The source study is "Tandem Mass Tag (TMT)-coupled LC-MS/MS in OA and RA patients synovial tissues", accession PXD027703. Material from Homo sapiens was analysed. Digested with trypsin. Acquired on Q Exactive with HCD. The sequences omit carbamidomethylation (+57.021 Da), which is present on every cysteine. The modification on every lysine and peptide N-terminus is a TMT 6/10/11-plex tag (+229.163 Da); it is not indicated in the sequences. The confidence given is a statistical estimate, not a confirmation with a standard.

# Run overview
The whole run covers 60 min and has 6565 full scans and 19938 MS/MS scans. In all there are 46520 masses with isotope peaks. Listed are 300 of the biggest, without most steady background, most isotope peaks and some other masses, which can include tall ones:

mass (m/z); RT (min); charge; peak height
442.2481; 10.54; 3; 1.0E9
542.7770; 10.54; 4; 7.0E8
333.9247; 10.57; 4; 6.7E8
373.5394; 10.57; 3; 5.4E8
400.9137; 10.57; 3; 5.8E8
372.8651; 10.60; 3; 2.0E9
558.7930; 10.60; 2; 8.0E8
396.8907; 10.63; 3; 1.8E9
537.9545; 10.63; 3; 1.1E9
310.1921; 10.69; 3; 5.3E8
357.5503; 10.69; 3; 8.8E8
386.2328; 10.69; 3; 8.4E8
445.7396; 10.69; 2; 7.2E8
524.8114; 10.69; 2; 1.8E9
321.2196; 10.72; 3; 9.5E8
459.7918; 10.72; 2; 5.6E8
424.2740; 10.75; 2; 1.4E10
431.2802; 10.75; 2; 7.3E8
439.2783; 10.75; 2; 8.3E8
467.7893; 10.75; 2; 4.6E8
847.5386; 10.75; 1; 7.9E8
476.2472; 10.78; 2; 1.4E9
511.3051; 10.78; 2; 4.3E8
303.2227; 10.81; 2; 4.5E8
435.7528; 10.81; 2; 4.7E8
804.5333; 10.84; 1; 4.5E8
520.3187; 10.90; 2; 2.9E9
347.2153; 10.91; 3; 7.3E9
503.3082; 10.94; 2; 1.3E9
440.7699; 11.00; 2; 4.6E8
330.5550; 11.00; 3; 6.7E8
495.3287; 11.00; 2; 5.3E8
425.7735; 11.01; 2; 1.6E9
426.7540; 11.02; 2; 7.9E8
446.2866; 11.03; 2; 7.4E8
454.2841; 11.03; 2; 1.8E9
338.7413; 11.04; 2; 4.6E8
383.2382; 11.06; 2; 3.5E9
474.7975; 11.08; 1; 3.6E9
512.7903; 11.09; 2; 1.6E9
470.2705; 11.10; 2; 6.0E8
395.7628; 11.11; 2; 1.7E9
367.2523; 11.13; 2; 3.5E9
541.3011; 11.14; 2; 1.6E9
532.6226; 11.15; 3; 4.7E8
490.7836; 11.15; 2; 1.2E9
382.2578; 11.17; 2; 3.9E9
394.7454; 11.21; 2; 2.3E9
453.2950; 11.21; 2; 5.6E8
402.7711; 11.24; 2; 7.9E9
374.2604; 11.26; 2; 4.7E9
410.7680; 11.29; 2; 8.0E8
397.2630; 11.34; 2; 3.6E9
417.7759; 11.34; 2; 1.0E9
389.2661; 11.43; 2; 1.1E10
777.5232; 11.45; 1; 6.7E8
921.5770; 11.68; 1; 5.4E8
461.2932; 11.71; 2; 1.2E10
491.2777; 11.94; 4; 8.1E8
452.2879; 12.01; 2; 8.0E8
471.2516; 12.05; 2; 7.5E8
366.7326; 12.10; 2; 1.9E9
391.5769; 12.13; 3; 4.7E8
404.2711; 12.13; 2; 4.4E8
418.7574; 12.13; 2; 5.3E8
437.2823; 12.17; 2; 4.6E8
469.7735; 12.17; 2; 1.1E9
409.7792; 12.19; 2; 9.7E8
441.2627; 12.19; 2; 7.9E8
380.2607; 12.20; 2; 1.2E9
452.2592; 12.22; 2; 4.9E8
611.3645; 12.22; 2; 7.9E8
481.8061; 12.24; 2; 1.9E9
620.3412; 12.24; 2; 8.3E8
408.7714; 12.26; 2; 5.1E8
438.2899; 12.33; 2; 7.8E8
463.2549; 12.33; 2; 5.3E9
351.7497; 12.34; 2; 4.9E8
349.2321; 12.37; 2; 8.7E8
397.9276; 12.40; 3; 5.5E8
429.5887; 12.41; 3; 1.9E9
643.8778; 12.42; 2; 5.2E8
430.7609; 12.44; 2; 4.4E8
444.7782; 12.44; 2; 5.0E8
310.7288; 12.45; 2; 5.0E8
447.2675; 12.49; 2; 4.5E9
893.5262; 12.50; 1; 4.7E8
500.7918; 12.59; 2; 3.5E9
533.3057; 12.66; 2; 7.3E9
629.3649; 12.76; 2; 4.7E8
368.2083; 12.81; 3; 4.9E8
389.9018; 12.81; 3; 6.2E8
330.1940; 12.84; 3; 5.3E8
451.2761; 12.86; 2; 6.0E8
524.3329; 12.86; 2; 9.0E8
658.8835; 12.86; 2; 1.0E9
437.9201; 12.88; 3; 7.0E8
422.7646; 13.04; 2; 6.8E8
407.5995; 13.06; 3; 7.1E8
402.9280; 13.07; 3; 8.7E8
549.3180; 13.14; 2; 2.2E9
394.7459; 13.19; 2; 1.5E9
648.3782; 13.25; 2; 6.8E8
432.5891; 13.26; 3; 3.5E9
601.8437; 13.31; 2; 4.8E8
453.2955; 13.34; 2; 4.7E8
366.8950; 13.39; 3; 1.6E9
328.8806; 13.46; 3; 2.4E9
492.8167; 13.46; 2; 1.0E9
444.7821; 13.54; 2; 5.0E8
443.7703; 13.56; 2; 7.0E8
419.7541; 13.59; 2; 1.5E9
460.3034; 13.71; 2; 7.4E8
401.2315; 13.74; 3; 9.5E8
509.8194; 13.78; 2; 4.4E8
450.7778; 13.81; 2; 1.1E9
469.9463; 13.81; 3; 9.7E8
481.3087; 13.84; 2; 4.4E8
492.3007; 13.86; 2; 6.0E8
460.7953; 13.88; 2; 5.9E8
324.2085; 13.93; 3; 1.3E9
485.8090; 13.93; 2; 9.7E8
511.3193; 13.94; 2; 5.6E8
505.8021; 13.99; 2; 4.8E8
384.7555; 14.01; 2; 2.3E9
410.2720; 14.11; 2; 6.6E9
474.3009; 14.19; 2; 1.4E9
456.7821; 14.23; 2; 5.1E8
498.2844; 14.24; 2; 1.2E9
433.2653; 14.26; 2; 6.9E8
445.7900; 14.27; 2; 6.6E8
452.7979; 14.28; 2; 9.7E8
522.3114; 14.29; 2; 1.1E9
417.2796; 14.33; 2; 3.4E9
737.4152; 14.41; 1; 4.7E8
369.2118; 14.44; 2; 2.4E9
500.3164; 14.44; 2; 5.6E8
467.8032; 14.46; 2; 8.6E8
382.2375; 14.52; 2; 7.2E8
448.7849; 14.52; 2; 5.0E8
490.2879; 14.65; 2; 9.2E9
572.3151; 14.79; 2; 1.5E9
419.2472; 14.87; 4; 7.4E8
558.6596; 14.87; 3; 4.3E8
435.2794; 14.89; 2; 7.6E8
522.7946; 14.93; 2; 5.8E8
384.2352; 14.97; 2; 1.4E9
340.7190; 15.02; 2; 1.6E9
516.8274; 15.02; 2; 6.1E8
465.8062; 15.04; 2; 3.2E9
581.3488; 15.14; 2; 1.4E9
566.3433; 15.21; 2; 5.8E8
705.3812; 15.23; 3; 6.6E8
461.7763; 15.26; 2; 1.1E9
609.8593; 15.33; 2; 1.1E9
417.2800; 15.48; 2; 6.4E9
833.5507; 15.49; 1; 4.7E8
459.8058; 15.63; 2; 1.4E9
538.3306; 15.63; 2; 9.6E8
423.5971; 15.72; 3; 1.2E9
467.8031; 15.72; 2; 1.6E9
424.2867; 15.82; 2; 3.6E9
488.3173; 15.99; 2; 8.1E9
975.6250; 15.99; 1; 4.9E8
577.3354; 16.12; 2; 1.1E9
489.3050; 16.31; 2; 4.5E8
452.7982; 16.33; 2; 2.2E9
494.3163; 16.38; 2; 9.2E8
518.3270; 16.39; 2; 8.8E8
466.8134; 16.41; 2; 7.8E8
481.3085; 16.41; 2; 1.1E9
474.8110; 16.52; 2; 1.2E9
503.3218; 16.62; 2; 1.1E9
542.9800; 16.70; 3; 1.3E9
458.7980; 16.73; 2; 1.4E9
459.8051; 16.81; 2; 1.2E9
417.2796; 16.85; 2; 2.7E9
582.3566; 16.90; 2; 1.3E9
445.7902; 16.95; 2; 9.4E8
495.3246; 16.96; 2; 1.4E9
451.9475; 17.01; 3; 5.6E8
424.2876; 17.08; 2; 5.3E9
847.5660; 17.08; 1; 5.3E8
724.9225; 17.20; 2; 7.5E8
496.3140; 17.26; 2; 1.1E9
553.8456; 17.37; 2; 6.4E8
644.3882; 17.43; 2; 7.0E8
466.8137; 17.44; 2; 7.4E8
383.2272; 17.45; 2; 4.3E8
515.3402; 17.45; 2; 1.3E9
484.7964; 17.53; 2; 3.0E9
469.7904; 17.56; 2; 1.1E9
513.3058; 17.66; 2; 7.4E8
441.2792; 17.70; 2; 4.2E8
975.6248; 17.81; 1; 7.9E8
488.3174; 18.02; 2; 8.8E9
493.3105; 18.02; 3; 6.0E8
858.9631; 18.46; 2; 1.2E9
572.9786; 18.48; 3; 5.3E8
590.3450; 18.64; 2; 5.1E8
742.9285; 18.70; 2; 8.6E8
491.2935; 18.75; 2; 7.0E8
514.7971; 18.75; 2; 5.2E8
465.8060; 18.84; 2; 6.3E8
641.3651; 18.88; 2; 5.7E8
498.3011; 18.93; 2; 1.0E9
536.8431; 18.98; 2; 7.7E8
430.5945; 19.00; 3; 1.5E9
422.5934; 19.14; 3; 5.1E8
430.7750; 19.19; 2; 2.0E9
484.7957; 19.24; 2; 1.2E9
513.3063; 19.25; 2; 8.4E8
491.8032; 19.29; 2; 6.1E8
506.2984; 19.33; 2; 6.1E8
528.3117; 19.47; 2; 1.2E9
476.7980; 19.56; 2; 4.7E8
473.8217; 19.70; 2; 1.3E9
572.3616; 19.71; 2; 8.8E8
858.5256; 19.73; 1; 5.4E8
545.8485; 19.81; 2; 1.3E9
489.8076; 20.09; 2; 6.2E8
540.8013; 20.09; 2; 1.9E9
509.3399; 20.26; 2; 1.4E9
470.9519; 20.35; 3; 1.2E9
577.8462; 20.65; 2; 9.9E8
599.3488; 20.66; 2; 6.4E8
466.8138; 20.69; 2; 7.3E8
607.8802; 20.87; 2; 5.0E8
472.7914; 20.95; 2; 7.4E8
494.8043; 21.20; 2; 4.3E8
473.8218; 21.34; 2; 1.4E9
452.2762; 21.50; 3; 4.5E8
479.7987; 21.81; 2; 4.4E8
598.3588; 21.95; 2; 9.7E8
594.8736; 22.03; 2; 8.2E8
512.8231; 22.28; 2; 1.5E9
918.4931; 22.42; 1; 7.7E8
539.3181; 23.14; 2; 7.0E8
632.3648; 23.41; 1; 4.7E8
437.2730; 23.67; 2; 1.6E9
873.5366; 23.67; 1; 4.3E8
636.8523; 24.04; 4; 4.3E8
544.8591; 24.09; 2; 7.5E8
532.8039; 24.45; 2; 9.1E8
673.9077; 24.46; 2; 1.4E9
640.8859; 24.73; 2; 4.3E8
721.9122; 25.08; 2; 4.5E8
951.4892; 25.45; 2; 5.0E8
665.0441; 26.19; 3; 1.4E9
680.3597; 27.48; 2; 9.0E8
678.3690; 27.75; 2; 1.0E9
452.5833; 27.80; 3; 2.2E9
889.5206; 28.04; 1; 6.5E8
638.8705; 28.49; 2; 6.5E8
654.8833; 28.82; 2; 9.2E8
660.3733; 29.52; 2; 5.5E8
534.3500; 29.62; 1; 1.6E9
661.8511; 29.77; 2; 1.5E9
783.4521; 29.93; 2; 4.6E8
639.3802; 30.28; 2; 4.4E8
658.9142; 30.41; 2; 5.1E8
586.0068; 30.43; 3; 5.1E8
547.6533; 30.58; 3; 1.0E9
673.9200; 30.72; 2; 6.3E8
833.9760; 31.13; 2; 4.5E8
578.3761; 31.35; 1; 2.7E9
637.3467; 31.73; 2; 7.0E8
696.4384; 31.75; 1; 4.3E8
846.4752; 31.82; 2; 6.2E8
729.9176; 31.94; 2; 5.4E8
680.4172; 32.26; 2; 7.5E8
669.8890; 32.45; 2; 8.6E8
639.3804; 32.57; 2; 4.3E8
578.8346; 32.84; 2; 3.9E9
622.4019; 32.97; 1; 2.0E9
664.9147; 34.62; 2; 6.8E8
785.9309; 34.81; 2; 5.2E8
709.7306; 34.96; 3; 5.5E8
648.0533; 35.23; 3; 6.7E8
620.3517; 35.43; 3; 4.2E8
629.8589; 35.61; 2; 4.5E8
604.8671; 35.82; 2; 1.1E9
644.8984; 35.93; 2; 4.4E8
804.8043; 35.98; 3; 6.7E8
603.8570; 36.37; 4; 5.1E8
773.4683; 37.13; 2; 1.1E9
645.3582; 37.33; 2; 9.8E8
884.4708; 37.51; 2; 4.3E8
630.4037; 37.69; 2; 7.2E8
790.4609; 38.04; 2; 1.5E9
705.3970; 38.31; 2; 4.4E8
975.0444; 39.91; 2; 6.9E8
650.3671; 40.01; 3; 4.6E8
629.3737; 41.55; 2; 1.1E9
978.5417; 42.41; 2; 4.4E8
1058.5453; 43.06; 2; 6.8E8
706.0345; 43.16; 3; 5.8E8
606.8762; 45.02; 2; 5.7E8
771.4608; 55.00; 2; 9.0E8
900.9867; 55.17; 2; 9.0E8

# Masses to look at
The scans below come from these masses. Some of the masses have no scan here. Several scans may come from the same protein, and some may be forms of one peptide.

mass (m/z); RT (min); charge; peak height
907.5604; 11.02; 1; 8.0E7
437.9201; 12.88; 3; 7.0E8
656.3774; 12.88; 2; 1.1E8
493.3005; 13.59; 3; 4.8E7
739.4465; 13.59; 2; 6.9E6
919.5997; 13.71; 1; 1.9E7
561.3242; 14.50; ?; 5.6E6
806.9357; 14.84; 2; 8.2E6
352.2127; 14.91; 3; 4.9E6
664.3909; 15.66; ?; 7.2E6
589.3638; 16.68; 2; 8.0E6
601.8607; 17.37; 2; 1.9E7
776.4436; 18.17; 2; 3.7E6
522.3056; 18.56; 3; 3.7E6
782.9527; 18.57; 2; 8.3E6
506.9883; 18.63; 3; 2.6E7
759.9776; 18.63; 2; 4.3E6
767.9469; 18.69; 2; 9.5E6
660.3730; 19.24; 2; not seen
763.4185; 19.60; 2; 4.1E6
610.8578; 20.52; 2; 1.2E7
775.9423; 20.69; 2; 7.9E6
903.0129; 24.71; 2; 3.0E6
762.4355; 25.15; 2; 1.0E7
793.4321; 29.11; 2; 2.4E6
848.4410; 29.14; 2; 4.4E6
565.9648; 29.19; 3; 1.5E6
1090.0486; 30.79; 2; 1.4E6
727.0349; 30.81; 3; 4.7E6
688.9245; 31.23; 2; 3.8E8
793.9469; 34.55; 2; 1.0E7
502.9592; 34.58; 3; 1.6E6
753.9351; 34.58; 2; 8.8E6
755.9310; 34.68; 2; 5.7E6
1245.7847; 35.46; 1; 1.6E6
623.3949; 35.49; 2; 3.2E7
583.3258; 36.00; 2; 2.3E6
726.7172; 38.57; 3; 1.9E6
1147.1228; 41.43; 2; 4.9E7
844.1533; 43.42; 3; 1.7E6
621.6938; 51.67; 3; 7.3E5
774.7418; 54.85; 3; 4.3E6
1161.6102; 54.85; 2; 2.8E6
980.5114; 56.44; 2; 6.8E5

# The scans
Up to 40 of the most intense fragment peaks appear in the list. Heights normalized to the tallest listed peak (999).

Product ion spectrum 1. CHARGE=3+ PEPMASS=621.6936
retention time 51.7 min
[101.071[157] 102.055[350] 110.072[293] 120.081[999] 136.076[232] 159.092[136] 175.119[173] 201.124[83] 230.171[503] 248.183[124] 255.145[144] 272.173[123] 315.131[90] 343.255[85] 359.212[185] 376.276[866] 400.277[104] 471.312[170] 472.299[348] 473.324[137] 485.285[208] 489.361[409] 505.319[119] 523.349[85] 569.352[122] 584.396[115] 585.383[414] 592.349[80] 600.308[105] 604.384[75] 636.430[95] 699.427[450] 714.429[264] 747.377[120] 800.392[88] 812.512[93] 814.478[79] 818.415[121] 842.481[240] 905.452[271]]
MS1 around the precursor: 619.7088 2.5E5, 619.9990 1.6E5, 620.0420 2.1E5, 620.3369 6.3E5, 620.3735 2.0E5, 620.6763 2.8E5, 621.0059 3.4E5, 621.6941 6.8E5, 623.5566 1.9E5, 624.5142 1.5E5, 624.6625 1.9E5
Shortlist:
  GLALDLEDGNFLK (0.99)
Labelled peaks:
120.081,immonium F
376.276,y(1)+
230.171,tag ion
699.427,b(5)+
489.361,y(2)+
102.055,immonium E
471.312,b(3)+
584.396,b(4)+
400.277,b(2)+
636.430,y(3)+
812.512,b(6)+

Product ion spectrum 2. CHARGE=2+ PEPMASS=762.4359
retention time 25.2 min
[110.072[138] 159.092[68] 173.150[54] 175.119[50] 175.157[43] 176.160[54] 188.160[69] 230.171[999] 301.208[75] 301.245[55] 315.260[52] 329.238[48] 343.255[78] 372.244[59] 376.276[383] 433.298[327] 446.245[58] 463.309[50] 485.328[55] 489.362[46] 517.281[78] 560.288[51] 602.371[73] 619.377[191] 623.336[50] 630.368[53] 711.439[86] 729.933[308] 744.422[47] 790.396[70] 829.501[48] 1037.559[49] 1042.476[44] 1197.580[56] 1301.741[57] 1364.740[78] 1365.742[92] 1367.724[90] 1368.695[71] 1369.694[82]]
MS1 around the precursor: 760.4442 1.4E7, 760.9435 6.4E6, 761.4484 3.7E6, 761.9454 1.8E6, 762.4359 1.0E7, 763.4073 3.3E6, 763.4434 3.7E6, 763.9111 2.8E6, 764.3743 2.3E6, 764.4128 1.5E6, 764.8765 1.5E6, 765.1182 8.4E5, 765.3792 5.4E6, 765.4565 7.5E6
Shortlist:
  SEAIM(+15.99)EQLK isolated at M+1 (0.75)
Labelled peaks:
230.171,tag ion
376.276,y(1)+
729.933,prec-CH4SO++
517.281,b(3)+
602.371,a(4)+
446.245,b(2)+
630.368,b(4)+
829.501,y(5)-CH4SO+
489.362,y(2)+

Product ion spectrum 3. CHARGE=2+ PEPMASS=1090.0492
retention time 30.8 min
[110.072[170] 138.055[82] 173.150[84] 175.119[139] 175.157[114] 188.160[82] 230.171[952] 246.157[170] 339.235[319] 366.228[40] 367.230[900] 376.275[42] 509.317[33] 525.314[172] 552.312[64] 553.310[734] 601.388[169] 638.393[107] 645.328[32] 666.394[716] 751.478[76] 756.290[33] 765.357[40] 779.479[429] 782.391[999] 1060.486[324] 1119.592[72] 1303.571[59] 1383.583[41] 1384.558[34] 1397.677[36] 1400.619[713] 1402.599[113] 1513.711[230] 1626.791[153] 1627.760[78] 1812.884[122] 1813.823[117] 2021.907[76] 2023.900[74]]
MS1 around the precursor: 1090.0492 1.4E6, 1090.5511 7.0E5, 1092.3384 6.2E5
Shortlist:
  HWILPQDYDHAQAEAR (0.99)
Labelled peaks:
782.391,y(7)+
230.171,tag ion
367.230,b(1)+
553.310,b(2)+
666.394,b(3)+
1400.619,y(12)+
779.479,b(4)+
1060.486,y(9)+
339.235,a(1)+
1513.711,y(13)+
525.314,a(2)+
110.072,immonium H
246.157,y(2)+
1626.791,y(14)+
175.119,y(1)+
1812.884,y(15)+
638.393,a(3)+
751.478,a(4)+
1303.571,y(11)+
1383.583,y(12)-NH3+
765.357,y(7)-NH3+
645.328,y(6)+

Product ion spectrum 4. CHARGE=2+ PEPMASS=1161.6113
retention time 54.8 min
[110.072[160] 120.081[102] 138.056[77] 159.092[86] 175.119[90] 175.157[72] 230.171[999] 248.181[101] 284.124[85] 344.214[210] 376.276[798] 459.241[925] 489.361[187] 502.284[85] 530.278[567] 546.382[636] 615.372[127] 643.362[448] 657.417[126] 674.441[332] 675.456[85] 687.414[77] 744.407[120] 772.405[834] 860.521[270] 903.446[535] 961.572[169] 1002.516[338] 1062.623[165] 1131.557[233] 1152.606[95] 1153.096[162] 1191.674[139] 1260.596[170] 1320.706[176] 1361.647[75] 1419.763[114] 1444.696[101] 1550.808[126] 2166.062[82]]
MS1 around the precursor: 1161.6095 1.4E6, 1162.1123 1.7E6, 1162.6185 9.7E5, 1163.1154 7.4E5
Shortlist:
  NDALEMVEETTWQGLK (0.99)
Labelled peaks:
230.171,tag ion
459.241,b(2)+
772.405,b(5)+
376.276,y(1)+
546.382,y(3)+
530.278,b(3)+
903.446,b(6)+
643.362,b(4)+
1002.516,b(7)+
674.441,y(4)+
860.521,y(5)+
1131.557,b(8)+
344.214,b(1)+
489.361,y(2)+
1320.706,y(9)+
1260.596,b(9)+
961.572,y(6)+
1062.623,y(7)+
1153.096,prec-NH3++
615.372,a(4)+
1550.808,y(11)+
657.417,y(4)-NH3+
744.407,a(5)+
1419.763,y(10)+
1444.696,b(11)-H2O+
1152.606,prec-H2O++
159.092,immonium W
502.284,a(3)+
1361.647,b(10)+

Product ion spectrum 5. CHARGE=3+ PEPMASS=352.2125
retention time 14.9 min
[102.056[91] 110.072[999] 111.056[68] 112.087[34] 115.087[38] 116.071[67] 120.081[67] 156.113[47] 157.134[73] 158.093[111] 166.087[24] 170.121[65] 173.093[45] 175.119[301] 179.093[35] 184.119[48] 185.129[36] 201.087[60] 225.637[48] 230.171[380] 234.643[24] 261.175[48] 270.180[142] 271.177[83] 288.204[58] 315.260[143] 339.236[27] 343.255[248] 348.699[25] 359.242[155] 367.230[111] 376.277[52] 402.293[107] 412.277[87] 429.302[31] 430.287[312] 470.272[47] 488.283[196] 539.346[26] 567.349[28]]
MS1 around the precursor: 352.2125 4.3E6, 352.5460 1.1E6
Shortlist:
  LSHEALR (0.99)
Labelled peaks:
110.072,immonium H
230.171,tag ion
430.287,b(2)+
175.119,y(1)+
343.255,b(1)+
488.283,y(4)+
359.242,y(3)+
315.260,a(1)+
158.093,y(1)-NH3+
402.293,a(2)+
102.056,immonium E
412.277,b(2)-H2O+
271.177,y(2)-NH3+
157.134,int. AL-CO
201.087,int. EA
288.204,y(2)+
470.272,y(4)-H2O+
173.093,int. EA-CO
185.129,int. AL
112.087,immonium R-NH3
567.349,b(3)+
539.346,a(3)+
348.699,b(4)++

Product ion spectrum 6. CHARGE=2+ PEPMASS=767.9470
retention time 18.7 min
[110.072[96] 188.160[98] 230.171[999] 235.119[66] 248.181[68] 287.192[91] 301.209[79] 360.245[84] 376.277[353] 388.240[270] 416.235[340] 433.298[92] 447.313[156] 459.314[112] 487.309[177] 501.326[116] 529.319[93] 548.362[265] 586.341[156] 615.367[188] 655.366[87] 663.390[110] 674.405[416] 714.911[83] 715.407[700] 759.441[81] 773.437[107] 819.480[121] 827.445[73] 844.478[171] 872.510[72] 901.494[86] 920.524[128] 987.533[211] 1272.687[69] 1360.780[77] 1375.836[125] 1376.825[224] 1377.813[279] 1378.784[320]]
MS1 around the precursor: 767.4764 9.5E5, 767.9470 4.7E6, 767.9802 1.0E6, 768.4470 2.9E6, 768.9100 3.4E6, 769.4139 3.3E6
Shortlist:
  GTVQTGVDTAK (0.99)
Labelled peaks:
230.171,tag ion
376.277,y(1)+
388.240,b(2)+
548.362,y(3)+
987.533,b(8)+
615.367,b(4)+
487.309,b(3)+
447.313,y(2)+
920.524,y(7)+
819.480,y(6)+
459.314,a(3)+
663.390,y(4)+
773.437,b(6)+
287.192,b(1)+
360.245,a(2)+
759.441,prec-NH3++
872.510,b(7)+

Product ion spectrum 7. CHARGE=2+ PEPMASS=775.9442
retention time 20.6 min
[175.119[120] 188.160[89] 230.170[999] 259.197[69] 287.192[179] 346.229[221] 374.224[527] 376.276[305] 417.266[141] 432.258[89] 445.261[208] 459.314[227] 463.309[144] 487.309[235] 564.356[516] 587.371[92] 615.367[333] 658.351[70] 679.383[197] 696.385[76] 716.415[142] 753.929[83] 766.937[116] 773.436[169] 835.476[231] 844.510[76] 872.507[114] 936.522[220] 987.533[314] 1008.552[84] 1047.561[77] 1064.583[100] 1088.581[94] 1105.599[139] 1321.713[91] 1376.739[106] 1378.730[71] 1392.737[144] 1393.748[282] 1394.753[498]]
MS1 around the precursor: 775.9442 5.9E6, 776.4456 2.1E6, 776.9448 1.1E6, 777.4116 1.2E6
Shortlist:
  GSIQTGVDTSK (0.98)
Labelled peaks:
230.170,tag ion
374.224,b(2)+
564.356,y(3)+
615.367,b(4)+
987.533,b(8)+
376.276,y(1)+
487.309,b(3)+
835.476,y(6)+
459.314,a(3)+
346.229,a(2)+
936.522,y(7)+
679.383,y(4)+
287.192,b(1)+
773.436,b(6)+
463.309,y(2)+
716.415,b(5)+
766.937,prec-H2O++
872.507,b(7)+
1064.583,y(8)+
1088.581,b(9)+
587.371,a(4)+
1047.561,y(8)-NH3+
844.510,a(7)+
259.197,a(1)+
Looks chimeric with: GSAPPGPVPEGSIR, 2+, precursor 775.43. Ions: y(1)+ 175.119, y(4)+ 432.258, b(3)+ 445.261, y(6)+ 658.351, b(6)+ 696.385, y(10)+ 1008.552, y(11)+ 1105.599

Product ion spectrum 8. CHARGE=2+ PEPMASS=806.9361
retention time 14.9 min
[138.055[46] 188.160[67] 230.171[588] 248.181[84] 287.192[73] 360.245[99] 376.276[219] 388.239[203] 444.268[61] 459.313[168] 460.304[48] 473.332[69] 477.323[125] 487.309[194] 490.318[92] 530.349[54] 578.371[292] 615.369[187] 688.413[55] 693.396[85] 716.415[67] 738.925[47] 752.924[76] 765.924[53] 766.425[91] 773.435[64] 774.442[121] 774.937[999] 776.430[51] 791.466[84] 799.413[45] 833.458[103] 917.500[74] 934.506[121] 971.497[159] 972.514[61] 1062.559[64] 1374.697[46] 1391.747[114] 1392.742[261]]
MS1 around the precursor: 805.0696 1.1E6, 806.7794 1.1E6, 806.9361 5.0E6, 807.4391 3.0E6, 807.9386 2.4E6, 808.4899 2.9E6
Shortlist:
  GTVQTGM(+15.99)DTTK (0.99)
Labelled peaks:
774.937,prec-CH4SO++
230.171,tag ion
578.371,y(3)+
376.276,y(1)+
388.239,b(2)+
487.309,b(3)+
615.369,b(4)+
459.313,a(3)+
971.497,b(8)-CH4SO+
477.323,y(2)+
934.506,y(7)-CH4SO+
833.458,y(6)-CH4SO+
360.245,a(2)+
693.396,y(4)+
287.192,b(1)+
716.415,b(5)+
773.435,b(6)+
1062.559,y(8)-CH4SO+

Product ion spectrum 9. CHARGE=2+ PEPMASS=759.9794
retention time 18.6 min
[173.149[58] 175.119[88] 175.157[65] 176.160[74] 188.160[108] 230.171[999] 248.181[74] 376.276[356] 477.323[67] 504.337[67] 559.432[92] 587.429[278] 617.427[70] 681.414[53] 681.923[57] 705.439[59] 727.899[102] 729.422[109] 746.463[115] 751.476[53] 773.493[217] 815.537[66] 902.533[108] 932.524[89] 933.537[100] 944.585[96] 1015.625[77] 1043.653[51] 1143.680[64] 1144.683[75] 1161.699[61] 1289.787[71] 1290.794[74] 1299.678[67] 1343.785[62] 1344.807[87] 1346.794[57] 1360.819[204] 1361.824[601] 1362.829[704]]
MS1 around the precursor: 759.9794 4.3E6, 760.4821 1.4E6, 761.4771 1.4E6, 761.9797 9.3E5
Shortlist:
  KADELQK (0.95)
Labelled peaks:
230.171,tag ion
376.276,y(1)+
587.429,b(1)+
773.493,b(3)+
746.463,y(4)+
902.533,b(4)+
559.432,a(1)+
932.524,y(6)+
1015.625,b(5)+
1144.683,b(6)+ iso1
504.337,y(2)+
1143.680,b(6)+

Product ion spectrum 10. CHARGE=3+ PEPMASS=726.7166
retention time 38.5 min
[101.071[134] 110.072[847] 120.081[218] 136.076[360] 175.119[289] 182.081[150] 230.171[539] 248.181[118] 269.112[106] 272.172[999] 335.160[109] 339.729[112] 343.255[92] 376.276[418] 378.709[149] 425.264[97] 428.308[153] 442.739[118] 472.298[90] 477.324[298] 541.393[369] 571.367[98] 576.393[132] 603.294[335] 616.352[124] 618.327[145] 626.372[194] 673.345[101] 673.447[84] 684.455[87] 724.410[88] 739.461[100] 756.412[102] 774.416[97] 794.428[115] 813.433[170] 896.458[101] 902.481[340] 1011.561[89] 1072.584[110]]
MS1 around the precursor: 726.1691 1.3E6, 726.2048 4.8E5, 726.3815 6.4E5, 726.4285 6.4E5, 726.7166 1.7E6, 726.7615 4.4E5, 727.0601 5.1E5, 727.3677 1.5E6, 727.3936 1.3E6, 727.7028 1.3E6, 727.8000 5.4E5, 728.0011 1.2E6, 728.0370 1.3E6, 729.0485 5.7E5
Shortlist:
  AMWPDGQQDITEVTK isolated at M+1 (0.60)
Labelled peaks:
230.171,tag ion
376.276,y(1)+
477.324,y(2)+
618.327,b(3)+
101.071,immonium Q
576.393,y(3)+

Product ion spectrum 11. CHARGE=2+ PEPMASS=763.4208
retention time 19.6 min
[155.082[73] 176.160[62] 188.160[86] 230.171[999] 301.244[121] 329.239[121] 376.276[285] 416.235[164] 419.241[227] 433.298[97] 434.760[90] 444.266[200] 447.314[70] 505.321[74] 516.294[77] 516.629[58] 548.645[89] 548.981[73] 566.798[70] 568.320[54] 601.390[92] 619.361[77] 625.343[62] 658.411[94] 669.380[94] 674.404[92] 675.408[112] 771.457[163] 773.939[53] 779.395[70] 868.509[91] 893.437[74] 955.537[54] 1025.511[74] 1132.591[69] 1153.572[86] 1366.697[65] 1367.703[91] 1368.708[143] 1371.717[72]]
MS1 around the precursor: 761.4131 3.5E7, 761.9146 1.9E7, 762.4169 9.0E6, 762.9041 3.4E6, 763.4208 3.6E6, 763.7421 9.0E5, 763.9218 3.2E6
Shortlist:
  VDQSTTSMAK (0.90)
Labelled peaks:
230.171,tag ion
376.276,y(1)+
444.266,b(2)+
329.239,b(1)+
301.244,a(1)+
447.314,y(2)+

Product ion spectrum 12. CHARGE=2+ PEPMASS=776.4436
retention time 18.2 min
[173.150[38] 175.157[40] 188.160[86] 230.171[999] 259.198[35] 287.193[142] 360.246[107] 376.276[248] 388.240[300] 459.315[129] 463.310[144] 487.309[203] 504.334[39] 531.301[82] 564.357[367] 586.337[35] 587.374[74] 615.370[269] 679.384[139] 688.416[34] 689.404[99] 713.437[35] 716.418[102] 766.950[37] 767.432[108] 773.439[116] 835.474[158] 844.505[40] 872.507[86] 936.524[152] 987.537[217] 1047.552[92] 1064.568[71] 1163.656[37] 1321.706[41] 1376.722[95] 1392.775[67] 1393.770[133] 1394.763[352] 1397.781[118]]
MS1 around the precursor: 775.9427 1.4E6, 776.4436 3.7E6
Shortlist:
  GTVQTGVDTSK isolated at M+1 (0.99)
Labelled peaks:
230.171,tag ion
564.357,y(3)+
388.240,b(2)+
615.370,b(4)+
376.276,y(1)+
987.537,b(8)+
487.309,b(3)+
835.474,y(6)+
936.524,y(7)+
463.310,y(2)+
287.193,b(1)+
679.384,y(4)+
459.315,a(3)+
773.439,b(6)+
767.432,prec-NH3++
360.246,a(2)+
716.418,b(5)+
1047.552,y(8)-NH3+
872.507,b(7)+
587.374,a(4)+
1163.656,y(9)+
259.198,a(1)+

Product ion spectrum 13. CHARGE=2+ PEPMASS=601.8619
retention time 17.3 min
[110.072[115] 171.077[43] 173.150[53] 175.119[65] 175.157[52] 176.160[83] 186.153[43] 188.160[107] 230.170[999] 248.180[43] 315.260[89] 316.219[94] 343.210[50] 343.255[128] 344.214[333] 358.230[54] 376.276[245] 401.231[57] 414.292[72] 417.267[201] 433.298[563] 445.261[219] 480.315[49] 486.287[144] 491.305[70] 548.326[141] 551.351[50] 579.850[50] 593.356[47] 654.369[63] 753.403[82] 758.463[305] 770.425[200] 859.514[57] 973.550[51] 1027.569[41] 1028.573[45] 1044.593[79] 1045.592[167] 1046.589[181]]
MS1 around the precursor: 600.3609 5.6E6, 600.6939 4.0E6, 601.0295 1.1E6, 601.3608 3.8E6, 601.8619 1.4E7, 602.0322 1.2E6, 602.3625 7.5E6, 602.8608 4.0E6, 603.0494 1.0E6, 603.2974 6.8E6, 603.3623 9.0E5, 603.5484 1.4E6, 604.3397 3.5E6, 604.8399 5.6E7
Shortlist:
  NTPIDGK (0.99)
Labelled peaks:
230.170,tag ion
433.298,y(2)+
344.214,b(1)+
758.463,y(5)+
376.276,y(1)+
445.261,b(2)+
417.267,a(2)+
770.425,b(5)+
548.326,y(3)+
316.219,a(1)+
753.403,b(5)-NH3+
859.514,y(6)+

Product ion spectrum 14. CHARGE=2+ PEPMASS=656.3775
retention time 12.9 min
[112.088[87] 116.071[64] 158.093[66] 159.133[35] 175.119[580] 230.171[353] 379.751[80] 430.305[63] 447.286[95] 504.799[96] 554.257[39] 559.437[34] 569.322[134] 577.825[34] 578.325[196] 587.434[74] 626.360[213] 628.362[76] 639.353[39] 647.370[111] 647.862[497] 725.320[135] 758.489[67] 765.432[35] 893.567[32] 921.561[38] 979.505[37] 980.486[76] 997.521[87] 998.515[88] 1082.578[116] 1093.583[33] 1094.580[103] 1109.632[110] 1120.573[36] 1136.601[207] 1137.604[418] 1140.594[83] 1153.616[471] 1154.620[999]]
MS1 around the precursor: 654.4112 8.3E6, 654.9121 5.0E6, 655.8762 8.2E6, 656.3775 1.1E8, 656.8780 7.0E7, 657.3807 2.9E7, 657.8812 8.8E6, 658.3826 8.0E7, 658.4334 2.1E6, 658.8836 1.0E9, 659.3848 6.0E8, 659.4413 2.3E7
Shortlist:
  KGNYSER (0.99)
Labelled peaks:
175.119,y(1)+
647.862,prec-NH3++
230.171,tag ion
725.320,y(6)+
569.322,b(6)++
647.370,prec-H2O++
504.799,b(5)++
112.088,immonium R-NH3
587.434,b(1)+
758.489,b(3)+
158.093,y(1)-NH3+
554.257,y(4)+
921.561,b(4)+
559.437,a(1)+
893.567,a(4)+

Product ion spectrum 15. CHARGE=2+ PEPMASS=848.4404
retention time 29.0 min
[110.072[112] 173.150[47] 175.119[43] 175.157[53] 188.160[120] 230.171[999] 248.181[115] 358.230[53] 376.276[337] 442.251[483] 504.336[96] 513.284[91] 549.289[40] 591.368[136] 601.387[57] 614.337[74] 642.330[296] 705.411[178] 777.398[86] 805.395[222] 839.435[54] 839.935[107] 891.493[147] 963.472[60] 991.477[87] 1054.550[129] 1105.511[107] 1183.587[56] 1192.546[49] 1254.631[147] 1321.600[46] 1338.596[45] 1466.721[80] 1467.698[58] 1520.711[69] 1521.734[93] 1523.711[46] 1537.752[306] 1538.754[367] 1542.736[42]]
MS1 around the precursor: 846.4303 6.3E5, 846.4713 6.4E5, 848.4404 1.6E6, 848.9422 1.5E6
Shortlist:
  PDAEYWNSQK (0.99)
Labelled peaks:
230.171,tag ion
442.251,b(2)+
376.276,y(1)+
642.330,b(4)+
805.395,b(5)+
705.411,y(4)+
891.493,y(5)+
1254.631,y(8)+
591.368,y(3)+
1054.550,y(6)+
839.935,prec-NH3++
1105.511,b(7)+
504.336,y(2)+
513.284,b(3)+
991.477,b(6)+
777.398,a(5)+
614.337,a(4)+
963.472,a(6)+
1183.587,y(7)+
839.435,prec-H2O++
1192.546,b(8)+

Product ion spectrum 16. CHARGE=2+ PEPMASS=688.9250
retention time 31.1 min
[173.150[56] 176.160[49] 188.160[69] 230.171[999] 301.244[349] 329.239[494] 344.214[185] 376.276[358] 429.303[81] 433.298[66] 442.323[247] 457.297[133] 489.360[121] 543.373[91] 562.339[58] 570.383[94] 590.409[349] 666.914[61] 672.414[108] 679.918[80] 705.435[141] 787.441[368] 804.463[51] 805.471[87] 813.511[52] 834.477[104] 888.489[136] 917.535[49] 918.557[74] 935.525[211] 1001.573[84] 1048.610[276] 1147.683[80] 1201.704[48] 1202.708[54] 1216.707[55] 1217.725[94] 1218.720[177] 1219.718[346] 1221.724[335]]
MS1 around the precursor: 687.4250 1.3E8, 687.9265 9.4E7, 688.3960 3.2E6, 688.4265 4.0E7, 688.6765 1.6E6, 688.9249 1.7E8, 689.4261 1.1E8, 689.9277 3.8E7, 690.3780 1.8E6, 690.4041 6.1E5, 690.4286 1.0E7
Shortlist: no reliable match

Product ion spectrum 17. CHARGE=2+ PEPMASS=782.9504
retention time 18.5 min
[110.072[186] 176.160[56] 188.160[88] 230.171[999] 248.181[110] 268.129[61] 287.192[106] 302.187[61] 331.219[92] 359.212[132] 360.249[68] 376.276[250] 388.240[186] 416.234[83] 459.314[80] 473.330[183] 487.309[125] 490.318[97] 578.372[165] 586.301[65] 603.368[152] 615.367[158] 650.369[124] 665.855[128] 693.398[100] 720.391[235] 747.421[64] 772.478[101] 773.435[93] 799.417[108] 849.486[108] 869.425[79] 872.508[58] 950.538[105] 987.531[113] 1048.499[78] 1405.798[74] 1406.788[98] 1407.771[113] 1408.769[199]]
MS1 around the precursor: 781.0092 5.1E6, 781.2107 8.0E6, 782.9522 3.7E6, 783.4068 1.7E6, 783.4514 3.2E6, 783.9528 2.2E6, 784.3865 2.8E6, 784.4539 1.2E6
Shortlist:
  GTVQTGVDTTK (0.99)
Labelled peaks:
230.171,tag ion
376.276,y(1)+
388.240,b(2)+
578.372,y(3)+
615.367,b(4)+
487.309,b(3)+
987.531,b(8)+
849.486,y(6)+
287.192,b(1)+
950.538,y(7)+
693.398,y(4)+
773.435,b(6)+
459.314,a(3)+
360.249,a(2)+
872.508,b(7)+

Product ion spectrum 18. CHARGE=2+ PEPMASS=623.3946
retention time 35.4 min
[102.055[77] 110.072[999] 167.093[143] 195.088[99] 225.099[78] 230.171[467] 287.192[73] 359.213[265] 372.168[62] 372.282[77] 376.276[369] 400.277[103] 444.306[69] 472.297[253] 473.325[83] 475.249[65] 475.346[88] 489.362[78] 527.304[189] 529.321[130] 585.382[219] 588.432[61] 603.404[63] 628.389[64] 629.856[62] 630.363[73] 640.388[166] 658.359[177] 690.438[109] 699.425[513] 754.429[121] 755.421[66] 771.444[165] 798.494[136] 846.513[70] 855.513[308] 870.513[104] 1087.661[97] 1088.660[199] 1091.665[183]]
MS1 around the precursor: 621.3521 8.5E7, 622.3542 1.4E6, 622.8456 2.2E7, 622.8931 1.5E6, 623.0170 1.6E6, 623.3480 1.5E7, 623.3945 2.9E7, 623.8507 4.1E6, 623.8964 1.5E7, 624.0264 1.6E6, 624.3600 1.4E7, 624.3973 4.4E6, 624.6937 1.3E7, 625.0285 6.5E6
Shortlist:
  GLEELVK (0.85)
Labelled peaks:
230.171,tag ion
376.276,y(1)+
658.359,b(4)+
771.444,b(5)+
529.321,b(3)+
870.513,b(6)+
400.277,b(2)+
475.346,y(2)+
372.282,a(2)+
102.055,immonium E
287.192,b(1)+
630.363,a(4)+
846.513,y(5)+
588.432,y(3)+

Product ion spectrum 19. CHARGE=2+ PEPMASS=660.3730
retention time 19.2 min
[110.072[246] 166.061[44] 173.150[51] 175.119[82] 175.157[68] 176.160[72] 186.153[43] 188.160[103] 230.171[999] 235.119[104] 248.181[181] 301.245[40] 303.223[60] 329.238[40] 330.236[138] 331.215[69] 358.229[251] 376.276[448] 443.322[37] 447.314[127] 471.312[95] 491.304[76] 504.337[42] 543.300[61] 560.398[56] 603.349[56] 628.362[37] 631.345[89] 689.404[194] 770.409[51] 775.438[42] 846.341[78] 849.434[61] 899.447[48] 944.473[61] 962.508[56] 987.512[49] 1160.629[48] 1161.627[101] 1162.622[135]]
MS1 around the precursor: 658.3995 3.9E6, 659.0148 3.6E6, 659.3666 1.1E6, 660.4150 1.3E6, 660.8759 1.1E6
Shortlist:
  QLCPTDK (0.99)
Labelled peaks:
230.171,tag ion
376.276,y(1)+
358.229,b(1)+
689.404,y(4)+
330.236,a(1)+
471.312,b(2)+
631.345,b(3)+
491.304,y(2)+
849.434,y(5)+
944.473,b(6)+
603.349,a(3)+
443.322,a(2)+

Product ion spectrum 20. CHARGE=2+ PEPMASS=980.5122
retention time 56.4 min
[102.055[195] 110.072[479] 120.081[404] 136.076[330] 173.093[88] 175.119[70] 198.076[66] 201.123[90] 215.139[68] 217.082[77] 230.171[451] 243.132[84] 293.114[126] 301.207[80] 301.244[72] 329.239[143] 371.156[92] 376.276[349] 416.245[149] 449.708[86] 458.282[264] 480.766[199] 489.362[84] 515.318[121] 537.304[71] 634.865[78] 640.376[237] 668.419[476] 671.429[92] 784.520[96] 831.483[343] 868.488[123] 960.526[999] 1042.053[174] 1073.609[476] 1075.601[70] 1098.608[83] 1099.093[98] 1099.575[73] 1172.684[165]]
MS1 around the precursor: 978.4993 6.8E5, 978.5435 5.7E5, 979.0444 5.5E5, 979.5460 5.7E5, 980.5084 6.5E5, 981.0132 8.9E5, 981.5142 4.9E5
Shortlist:
  VEPLYELVTATDFAY (0.99)
Labelled peaks:
960.526,b(6)+
668.419,b(4)+
1073.609,b(7)+
230.171,tag ion
120.081,immonium F
831.483,b(5)+
136.076,immonium Y
458.282,b(2)+
102.055,immonium E
1172.684,b(8)+
329.239,b(1)+
293.114,int. YE
201.123,int. VT
173.093,int. TA
217.082,int. TD
301.244,a(1)+

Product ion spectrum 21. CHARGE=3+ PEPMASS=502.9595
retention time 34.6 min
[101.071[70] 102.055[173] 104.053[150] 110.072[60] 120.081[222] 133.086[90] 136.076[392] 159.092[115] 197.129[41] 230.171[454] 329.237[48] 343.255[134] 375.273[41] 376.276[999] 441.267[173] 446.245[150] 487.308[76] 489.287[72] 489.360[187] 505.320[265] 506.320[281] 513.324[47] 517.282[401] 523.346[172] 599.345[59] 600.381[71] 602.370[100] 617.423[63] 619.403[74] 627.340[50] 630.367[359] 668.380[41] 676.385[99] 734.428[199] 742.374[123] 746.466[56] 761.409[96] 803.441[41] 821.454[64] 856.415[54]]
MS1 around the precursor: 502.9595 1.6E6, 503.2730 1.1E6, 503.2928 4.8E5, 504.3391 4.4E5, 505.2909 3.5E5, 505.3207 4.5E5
Shortlist:
  SEAIMEQLK (0.99)
Labelled peaks:
376.276,y(1)+
230.171,tag ion
517.282,b(3)+
630.367,b(4)+
489.360,y(2)+
102.055,immonium E
446.245,b(2)+
104.053,immonium M
602.370,a(4)+
761.409,b(5)+
489.287,a(3)+
101.071,immonium Q
617.423,y(3)+
746.466,y(4)+

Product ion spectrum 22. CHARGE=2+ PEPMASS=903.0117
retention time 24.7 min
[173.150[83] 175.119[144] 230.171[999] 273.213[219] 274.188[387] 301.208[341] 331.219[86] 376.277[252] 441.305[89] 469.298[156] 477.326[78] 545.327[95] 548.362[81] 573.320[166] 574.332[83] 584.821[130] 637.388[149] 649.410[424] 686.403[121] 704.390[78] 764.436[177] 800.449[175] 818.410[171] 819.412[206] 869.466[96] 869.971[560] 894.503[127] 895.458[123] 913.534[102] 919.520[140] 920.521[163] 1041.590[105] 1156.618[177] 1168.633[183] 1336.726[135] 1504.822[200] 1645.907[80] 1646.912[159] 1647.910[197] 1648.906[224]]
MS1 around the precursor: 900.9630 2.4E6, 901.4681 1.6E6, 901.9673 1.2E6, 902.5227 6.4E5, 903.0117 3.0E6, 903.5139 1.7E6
Shortlist:
  APAPAPPGTVTQVDVR (0.90)
Labelled peaks:
230.171,tag ion
274.188,y(2)+
301.208,b(1)+
273.213,a(1)+
1504.822,y(15)+
1168.633,y(11)+
469.298,b(3)+
637.388,b(5)+
175.119,y(1)+
1336.726,y(13)+
584.821,y(11)++
894.503,prec-NH3++
441.305,a(3)+
704.390,y(14)++

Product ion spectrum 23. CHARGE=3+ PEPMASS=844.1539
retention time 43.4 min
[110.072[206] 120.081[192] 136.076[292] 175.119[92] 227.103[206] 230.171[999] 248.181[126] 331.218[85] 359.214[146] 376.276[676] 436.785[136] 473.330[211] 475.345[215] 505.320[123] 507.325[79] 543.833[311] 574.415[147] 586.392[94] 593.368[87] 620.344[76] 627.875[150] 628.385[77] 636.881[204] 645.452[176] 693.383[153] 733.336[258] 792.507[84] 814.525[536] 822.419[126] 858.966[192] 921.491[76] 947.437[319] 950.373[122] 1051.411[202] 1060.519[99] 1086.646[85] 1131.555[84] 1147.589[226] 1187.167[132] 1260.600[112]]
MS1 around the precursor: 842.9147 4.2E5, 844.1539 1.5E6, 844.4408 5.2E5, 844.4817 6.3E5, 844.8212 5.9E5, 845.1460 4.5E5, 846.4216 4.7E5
Shortlist:
  EMQDVDLAEVKPLVEK (0.99)
Labelled peaks:
230.171,tag ion
376.276,y(1)+
814.525,y(5)+
947.437,b(6)+
733.336,b(4)+
858.966,b(11)++
359.214,b(1)+
505.320,y(2)+
1260.600,b(9)+
1060.519,b(7)+
586.392,y(6)++
331.218,a(1)+
792.507,y(10)++
1131.555,b(8)+
Looks chimeric with: LKGDVDVSLPEVEGEMK, 3+, precursor 844.81. Ions: y(4)+ 693.383, y(5)+ 822.419, y(6)+ 921.491, y(8)+ 1147.589

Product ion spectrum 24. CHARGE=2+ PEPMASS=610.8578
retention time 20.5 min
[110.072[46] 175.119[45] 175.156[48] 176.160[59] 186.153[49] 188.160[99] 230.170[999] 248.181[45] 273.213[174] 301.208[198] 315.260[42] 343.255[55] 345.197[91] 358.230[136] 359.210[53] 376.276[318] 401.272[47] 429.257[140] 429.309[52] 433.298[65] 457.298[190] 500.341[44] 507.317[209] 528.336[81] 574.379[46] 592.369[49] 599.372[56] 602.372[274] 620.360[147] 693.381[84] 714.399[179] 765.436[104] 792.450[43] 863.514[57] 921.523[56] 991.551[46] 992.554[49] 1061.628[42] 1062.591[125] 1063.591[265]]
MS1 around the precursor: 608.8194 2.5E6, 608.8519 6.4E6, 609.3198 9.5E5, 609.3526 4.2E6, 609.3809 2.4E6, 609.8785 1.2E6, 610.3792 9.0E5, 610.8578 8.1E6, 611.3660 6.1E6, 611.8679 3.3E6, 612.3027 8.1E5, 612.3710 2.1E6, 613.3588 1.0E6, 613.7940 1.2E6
Shortlist:
  IVACDGK (0.65)
Labelled peaks:
230.170,tag ion
376.276,y(1)+
433.298,y(2)+
343.255,b(1)+
315.260,a(1)+

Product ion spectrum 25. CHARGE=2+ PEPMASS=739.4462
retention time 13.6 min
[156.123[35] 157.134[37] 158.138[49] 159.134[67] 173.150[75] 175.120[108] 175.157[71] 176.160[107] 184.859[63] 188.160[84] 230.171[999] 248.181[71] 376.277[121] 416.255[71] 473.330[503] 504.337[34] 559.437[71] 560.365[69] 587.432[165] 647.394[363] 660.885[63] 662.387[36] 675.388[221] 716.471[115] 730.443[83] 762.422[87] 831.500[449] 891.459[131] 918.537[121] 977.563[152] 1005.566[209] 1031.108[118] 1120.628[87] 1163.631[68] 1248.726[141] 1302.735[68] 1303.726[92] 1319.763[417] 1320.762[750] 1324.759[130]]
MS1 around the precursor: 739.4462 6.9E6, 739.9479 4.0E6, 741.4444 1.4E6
Shortlist:
  KEDSSPK (0.99)
Labelled peaks:
230.171,tag ion
473.330,y(2)+
831.500,b(3)+
647.394,y(4)+
1005.566,b(5)+
587.432,b(1)+
891.459,y(6)+
376.277,y(1)+
918.537,b(4)+
716.471,b(2)+
762.422,y(5)+
730.443,prec-H2O++
559.437,a(1)+
560.365,y(3)+

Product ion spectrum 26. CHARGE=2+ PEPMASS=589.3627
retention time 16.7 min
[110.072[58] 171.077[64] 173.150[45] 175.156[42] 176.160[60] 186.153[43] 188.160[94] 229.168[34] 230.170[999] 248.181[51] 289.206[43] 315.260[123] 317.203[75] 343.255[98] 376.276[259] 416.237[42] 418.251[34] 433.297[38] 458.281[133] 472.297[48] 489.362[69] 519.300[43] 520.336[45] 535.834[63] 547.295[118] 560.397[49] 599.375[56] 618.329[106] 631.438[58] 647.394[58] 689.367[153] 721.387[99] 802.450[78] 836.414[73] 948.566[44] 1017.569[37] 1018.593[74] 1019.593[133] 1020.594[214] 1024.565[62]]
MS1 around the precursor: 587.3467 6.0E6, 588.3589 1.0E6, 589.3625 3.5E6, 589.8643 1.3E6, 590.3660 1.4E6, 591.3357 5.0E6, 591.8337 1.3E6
Shortlist:
  STEAAIK (0.50)
  STEAALK (0.50)
Labelled peaks for the leading candidate:
230.170,tag ion
376.276,y(1)+
689.367,b(5)+
547.295,b(3)+
618.329,b(4)+
802.450,b(6)+
317.203,b(1)+
489.362,y(2)+
631.438,y(4)+
560.397,y(3)+
289.206,a(1)+
519.300,a(3)+
418.251,b(2)+

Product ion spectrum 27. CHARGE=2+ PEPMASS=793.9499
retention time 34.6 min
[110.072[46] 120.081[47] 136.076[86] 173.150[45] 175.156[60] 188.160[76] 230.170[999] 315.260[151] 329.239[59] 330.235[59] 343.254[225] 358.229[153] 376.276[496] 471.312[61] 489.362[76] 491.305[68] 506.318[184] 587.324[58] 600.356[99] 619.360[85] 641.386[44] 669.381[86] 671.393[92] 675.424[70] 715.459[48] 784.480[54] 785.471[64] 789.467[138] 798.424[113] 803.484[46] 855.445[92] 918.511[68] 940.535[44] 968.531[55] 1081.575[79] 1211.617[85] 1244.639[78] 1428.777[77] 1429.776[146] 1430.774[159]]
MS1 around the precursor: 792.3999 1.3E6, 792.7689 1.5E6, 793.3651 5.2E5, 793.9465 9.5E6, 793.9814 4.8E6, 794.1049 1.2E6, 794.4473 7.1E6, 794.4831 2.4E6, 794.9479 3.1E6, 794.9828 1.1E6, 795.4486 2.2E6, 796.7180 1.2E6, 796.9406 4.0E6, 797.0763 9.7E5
Shortlist:
  LYYEGLQDK (0.99)
Labelled peaks:
230.170,tag ion
376.276,y(1)+
343.254,b(1)+
506.318,b(2)+
315.260,a(1)+
789.467,y(5)+
798.424,b(4)+
855.445,b(5)+
669.381,b(3)+
136.076,immonium Y
1211.617,b(8)+
619.360,y(3)+
1081.575,y(7)+
1244.639,y(8)+
491.305,y(2)+
918.511,y(6)+
968.531,b(6)+
940.535,a(6)+
641.386,a(3)+
Looks chimeric with: QIEALQGELK, 2+, precursor 793.98. Ions: b(2)+ 471.312, y(2)+ 489.362, b(3)+ 600.356, b(4)+ 671.393, y(4)+ 675.424, b(5)+ 784.480, y(5)+ 803.484

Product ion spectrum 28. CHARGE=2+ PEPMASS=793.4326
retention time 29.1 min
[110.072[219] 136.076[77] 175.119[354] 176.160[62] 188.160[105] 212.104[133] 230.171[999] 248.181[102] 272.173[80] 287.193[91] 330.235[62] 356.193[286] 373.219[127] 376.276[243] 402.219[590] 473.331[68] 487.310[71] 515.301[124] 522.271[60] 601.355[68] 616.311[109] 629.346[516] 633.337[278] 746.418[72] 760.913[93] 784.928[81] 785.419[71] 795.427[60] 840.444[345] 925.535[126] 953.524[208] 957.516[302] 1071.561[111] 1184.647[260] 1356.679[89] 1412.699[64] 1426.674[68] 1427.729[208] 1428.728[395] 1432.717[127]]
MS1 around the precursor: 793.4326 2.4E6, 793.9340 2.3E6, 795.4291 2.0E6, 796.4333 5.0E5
Shortlist:
  GDINPNIPYPTR (0.99)
Labelled peaks:
230.171,tag ion
402.219,b(2)+
629.346,b(4)+
175.119,y(1)+
840.444,b(6)+
957.516,y(8)+
356.193,y(3)-NH3+
633.337,y(5)+
1184.647,y(10)+
953.524,b(7)+
212.104,int. NP
373.219,y(3)+
925.535,a(7)+
515.301,b(3)+
1071.561,y(9)+
616.311,y(5)-NH3+
287.193,b(1)+
136.076,immonium Y
746.418,y(6)+
487.310,a(3)+
601.355,a(4)+

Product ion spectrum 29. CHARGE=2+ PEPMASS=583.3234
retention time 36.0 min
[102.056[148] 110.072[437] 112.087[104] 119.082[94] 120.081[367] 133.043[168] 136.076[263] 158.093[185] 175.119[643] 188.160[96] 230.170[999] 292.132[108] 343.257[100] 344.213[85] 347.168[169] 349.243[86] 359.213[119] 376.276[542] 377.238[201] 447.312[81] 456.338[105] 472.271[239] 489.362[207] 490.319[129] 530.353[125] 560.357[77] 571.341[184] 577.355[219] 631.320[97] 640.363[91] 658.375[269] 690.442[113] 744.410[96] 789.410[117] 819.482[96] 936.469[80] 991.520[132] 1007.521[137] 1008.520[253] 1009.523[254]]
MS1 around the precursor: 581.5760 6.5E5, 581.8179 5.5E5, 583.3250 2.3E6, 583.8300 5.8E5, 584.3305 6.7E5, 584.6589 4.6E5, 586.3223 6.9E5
Shortlist:
  FLSLEGDR (0.99)
Labelled peaks:
230.170,tag ion
175.119,y(1)+
120.081,immonium F
577.355,b(3)+
377.238,b(1)+
158.093,y(1)-NH3+
347.168,y(3)+
102.056,immonium E
991.520,b(7)+
490.319,b(2)+
789.410,y(7)+
690.442,b(4)+
112.087,immonium R-NH3
819.482,b(5)+
349.243,a(1)+

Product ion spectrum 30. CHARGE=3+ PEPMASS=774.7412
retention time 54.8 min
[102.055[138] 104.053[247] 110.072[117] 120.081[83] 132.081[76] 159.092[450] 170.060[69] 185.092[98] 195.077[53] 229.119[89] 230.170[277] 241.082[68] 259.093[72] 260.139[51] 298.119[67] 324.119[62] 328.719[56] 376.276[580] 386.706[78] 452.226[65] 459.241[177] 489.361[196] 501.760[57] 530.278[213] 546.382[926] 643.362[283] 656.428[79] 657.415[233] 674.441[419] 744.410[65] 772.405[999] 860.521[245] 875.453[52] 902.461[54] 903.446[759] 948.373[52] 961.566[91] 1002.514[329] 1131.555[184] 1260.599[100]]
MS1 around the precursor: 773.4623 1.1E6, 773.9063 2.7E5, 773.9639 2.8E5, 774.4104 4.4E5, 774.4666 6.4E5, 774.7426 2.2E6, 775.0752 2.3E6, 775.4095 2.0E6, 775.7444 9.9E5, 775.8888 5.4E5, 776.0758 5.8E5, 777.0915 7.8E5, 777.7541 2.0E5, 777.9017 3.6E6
Same neutral mass as scan 4, at another charge and at about the same time. Recurring here: that scan's b(8)+, b(9)+, y(1)+, y(2)+, y(3)+, y(4)+, y(5)+ and y(6)+.
Shortlist:
  NDALEMVEETTWQGLK (0.99)
Labelled peaks:
772.405,b(5)+
546.382,y(3)+
903.446,b(6)+
376.276,y(1)+
159.092,immonium W
674.441,y(4)+
1002.514,b(7)+
643.362,b(4)+
230.170,tag ion
104.053,immonium M
860.521,y(5)+
657.415,y(4)-NH3+
530.278,b(3)+
489.361,y(2)+
1131.555,b(8)+
459.241,b(2)+
102.055,immonium E
1260.599,b(9)+
961.566,y(6)+
229.119,int. VE
656.428,y(4)-H2O+
259.093,int. EE
241.082,int. EE-H2O
744.410,a(5)+
875.453,a(6)+

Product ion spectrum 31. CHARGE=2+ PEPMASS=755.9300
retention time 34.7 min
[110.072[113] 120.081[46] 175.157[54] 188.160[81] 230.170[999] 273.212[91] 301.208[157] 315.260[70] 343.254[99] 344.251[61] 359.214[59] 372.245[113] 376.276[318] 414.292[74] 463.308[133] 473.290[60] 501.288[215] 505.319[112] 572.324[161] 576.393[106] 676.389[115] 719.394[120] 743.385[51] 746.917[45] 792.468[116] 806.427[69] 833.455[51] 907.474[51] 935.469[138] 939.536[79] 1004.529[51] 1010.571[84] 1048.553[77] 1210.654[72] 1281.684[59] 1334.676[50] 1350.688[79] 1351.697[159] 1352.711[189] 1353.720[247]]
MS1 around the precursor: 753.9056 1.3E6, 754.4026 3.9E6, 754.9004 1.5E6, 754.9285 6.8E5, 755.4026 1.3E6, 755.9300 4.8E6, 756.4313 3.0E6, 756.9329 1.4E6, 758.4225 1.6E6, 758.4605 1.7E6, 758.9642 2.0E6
Shortlist:
  AAEAFSELSK (0.99)
Labelled peaks:
230.170,tag ion
376.276,y(1)+
501.288,b(3)+
572.324,b(4)+
301.208,b(1)+
935.469,b(7)+
463.308,y(2)+
719.394,b(5)+
792.468,y(5)+
372.245,b(2)+
576.393,y(3)+
273.212,a(1)+
1010.571,y(7)+
939.536,y(6)+
1048.553,b(8)+
1210.654,y(9)+
806.427,b(6)+
344.251,a(2)+
473.290,a(3)+
907.474,a(7)+
120.081,immonium F

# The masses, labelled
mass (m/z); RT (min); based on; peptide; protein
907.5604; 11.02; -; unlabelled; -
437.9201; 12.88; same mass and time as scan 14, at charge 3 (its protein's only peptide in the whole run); KGNYSER; H2AC4 (or a close relative) (rests on one peptide)
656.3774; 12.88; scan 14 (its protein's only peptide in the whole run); KGNYSER; H2AC4 (or a close relative) (rests on one peptide)
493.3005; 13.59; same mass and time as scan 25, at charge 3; KEDSSPK; AEBP1
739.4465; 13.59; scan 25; KEDSSPK; AEBP1
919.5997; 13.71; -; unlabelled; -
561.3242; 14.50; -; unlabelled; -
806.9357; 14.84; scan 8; GTVQTGM(+15.99)DTTK; PLIN4
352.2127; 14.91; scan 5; LSHEALR; CPT1A
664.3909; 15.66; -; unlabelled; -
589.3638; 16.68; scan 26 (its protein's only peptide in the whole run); STEAAIK (I or L uncertain); MT-ND2 (or a close relative) (rests on one peptide)
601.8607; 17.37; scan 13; NTPIDGK; C8B
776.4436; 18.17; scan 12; GTVQTGVDTSK isolated at M+1; PLIN4
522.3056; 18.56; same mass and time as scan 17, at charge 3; GTVQTGVDTTK; PLIN4
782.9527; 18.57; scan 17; GTVQTGVDTTK; PLIN4
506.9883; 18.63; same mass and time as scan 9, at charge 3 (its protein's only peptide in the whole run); KADELQK; NUCB2 (rests on one peptide)
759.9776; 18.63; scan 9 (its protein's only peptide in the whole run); KADELQK; NUCB2 (rests on one peptide)
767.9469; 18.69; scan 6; GTVQTGVDTAK; PLIN4
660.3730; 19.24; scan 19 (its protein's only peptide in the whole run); QLCPTDK; MYO1G (rests on one peptide)
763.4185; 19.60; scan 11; VDQSTTSMAK; IKBIP
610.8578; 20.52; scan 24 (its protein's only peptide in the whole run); IVACDGK (uncertain); GTF2A2, if the peptide is right (rests on one peptide)
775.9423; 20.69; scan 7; GSIQTGVDTSK; PLIN4
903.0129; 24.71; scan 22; APAPAPPGTVTQVDVR; EPS8
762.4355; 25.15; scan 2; SEAIM(+15.99)EQLK isolated at M+1 (uncertain); IKBIP, if the peptide is right
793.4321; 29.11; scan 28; GDINPNIPYPTR; CPT1A
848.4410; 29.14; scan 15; PDAEYWNSQK; HLA-DRB1 (or a close relative)
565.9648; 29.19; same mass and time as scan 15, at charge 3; PDAEYWNSQK; HLA-DRB1 (or a close relative)
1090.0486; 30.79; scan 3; HWILPQDYDHAQAEAR; RCN1
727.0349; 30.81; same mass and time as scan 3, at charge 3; HWILPQDYDHAQAEAR; RCN1
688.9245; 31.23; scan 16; unlabelled; -
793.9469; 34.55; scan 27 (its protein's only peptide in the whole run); LYYEGLQDK; HGS (rests on one peptide)
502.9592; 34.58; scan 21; SEAIMEQLK; IKBIP
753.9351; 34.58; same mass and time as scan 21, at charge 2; SEAIMEQLK; IKBIP
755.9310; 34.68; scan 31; AAEAFSELSK; EPS8
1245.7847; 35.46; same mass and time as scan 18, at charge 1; GLEELVK; -
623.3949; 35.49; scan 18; GLEELVK; -
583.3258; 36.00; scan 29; FLSLEGDR; IKBIP
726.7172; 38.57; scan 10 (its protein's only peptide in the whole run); AMWPDGQQDITEVTK isolated at M+1 (uncertain); MYO1G, if the peptide is right (rests on one peptide)
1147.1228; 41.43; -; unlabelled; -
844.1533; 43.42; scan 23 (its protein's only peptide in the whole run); EMQDVDLAEVKPLVEK; NDRG1 (rests on one peptide)
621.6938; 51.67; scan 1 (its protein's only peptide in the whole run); GLALDLEDGNFLK; NT5DC1 (rests on one peptide)
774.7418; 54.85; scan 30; NDALEMVEETTWQGLK; ACADVL
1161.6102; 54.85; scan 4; NDALEMVEETTWQGLK; ACADVL
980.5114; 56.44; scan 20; VEPLYELVTATDFAY; C8B

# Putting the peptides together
- Scans 5 and 28: 2 peptides of Carnitine O-palmitoyltransferase 1, liver isoform (CPT1A, P50416). These scans cover residues 23-29 and 506-517 of its 773 residues.
- Scans 6, 7, 8, 12 and 17: 5 peptides of Perilipin-4 (PLIN4, Q96Q06). These scans cover residues 251-261, 515-525, 614-624, 911-921 and 944-954 of its 1371 residues.
- Scans 11, 21 and 29: 3 peptides of Inhibitor of nuclear factor kappa-B kinase-interacting protein (IKBIP, Q70UQ0). These scans cover residues 103-111, 157-166 and 260-267 of its 350 residues. Scan 2 may belong here too.
- Scans 13 and 20: 2 peptides of Complement component C8 beta chain (C8B, P07358). These scans cover residues 467-481 and 541-547 of its 591 residues.
- Scans 22 and 31: 2 peptides of Epidermal growth factor receptor kinase substrate 8 (EPS8, Q12929). These scans cover residues 215-230 and 290-299 of its 822 residues.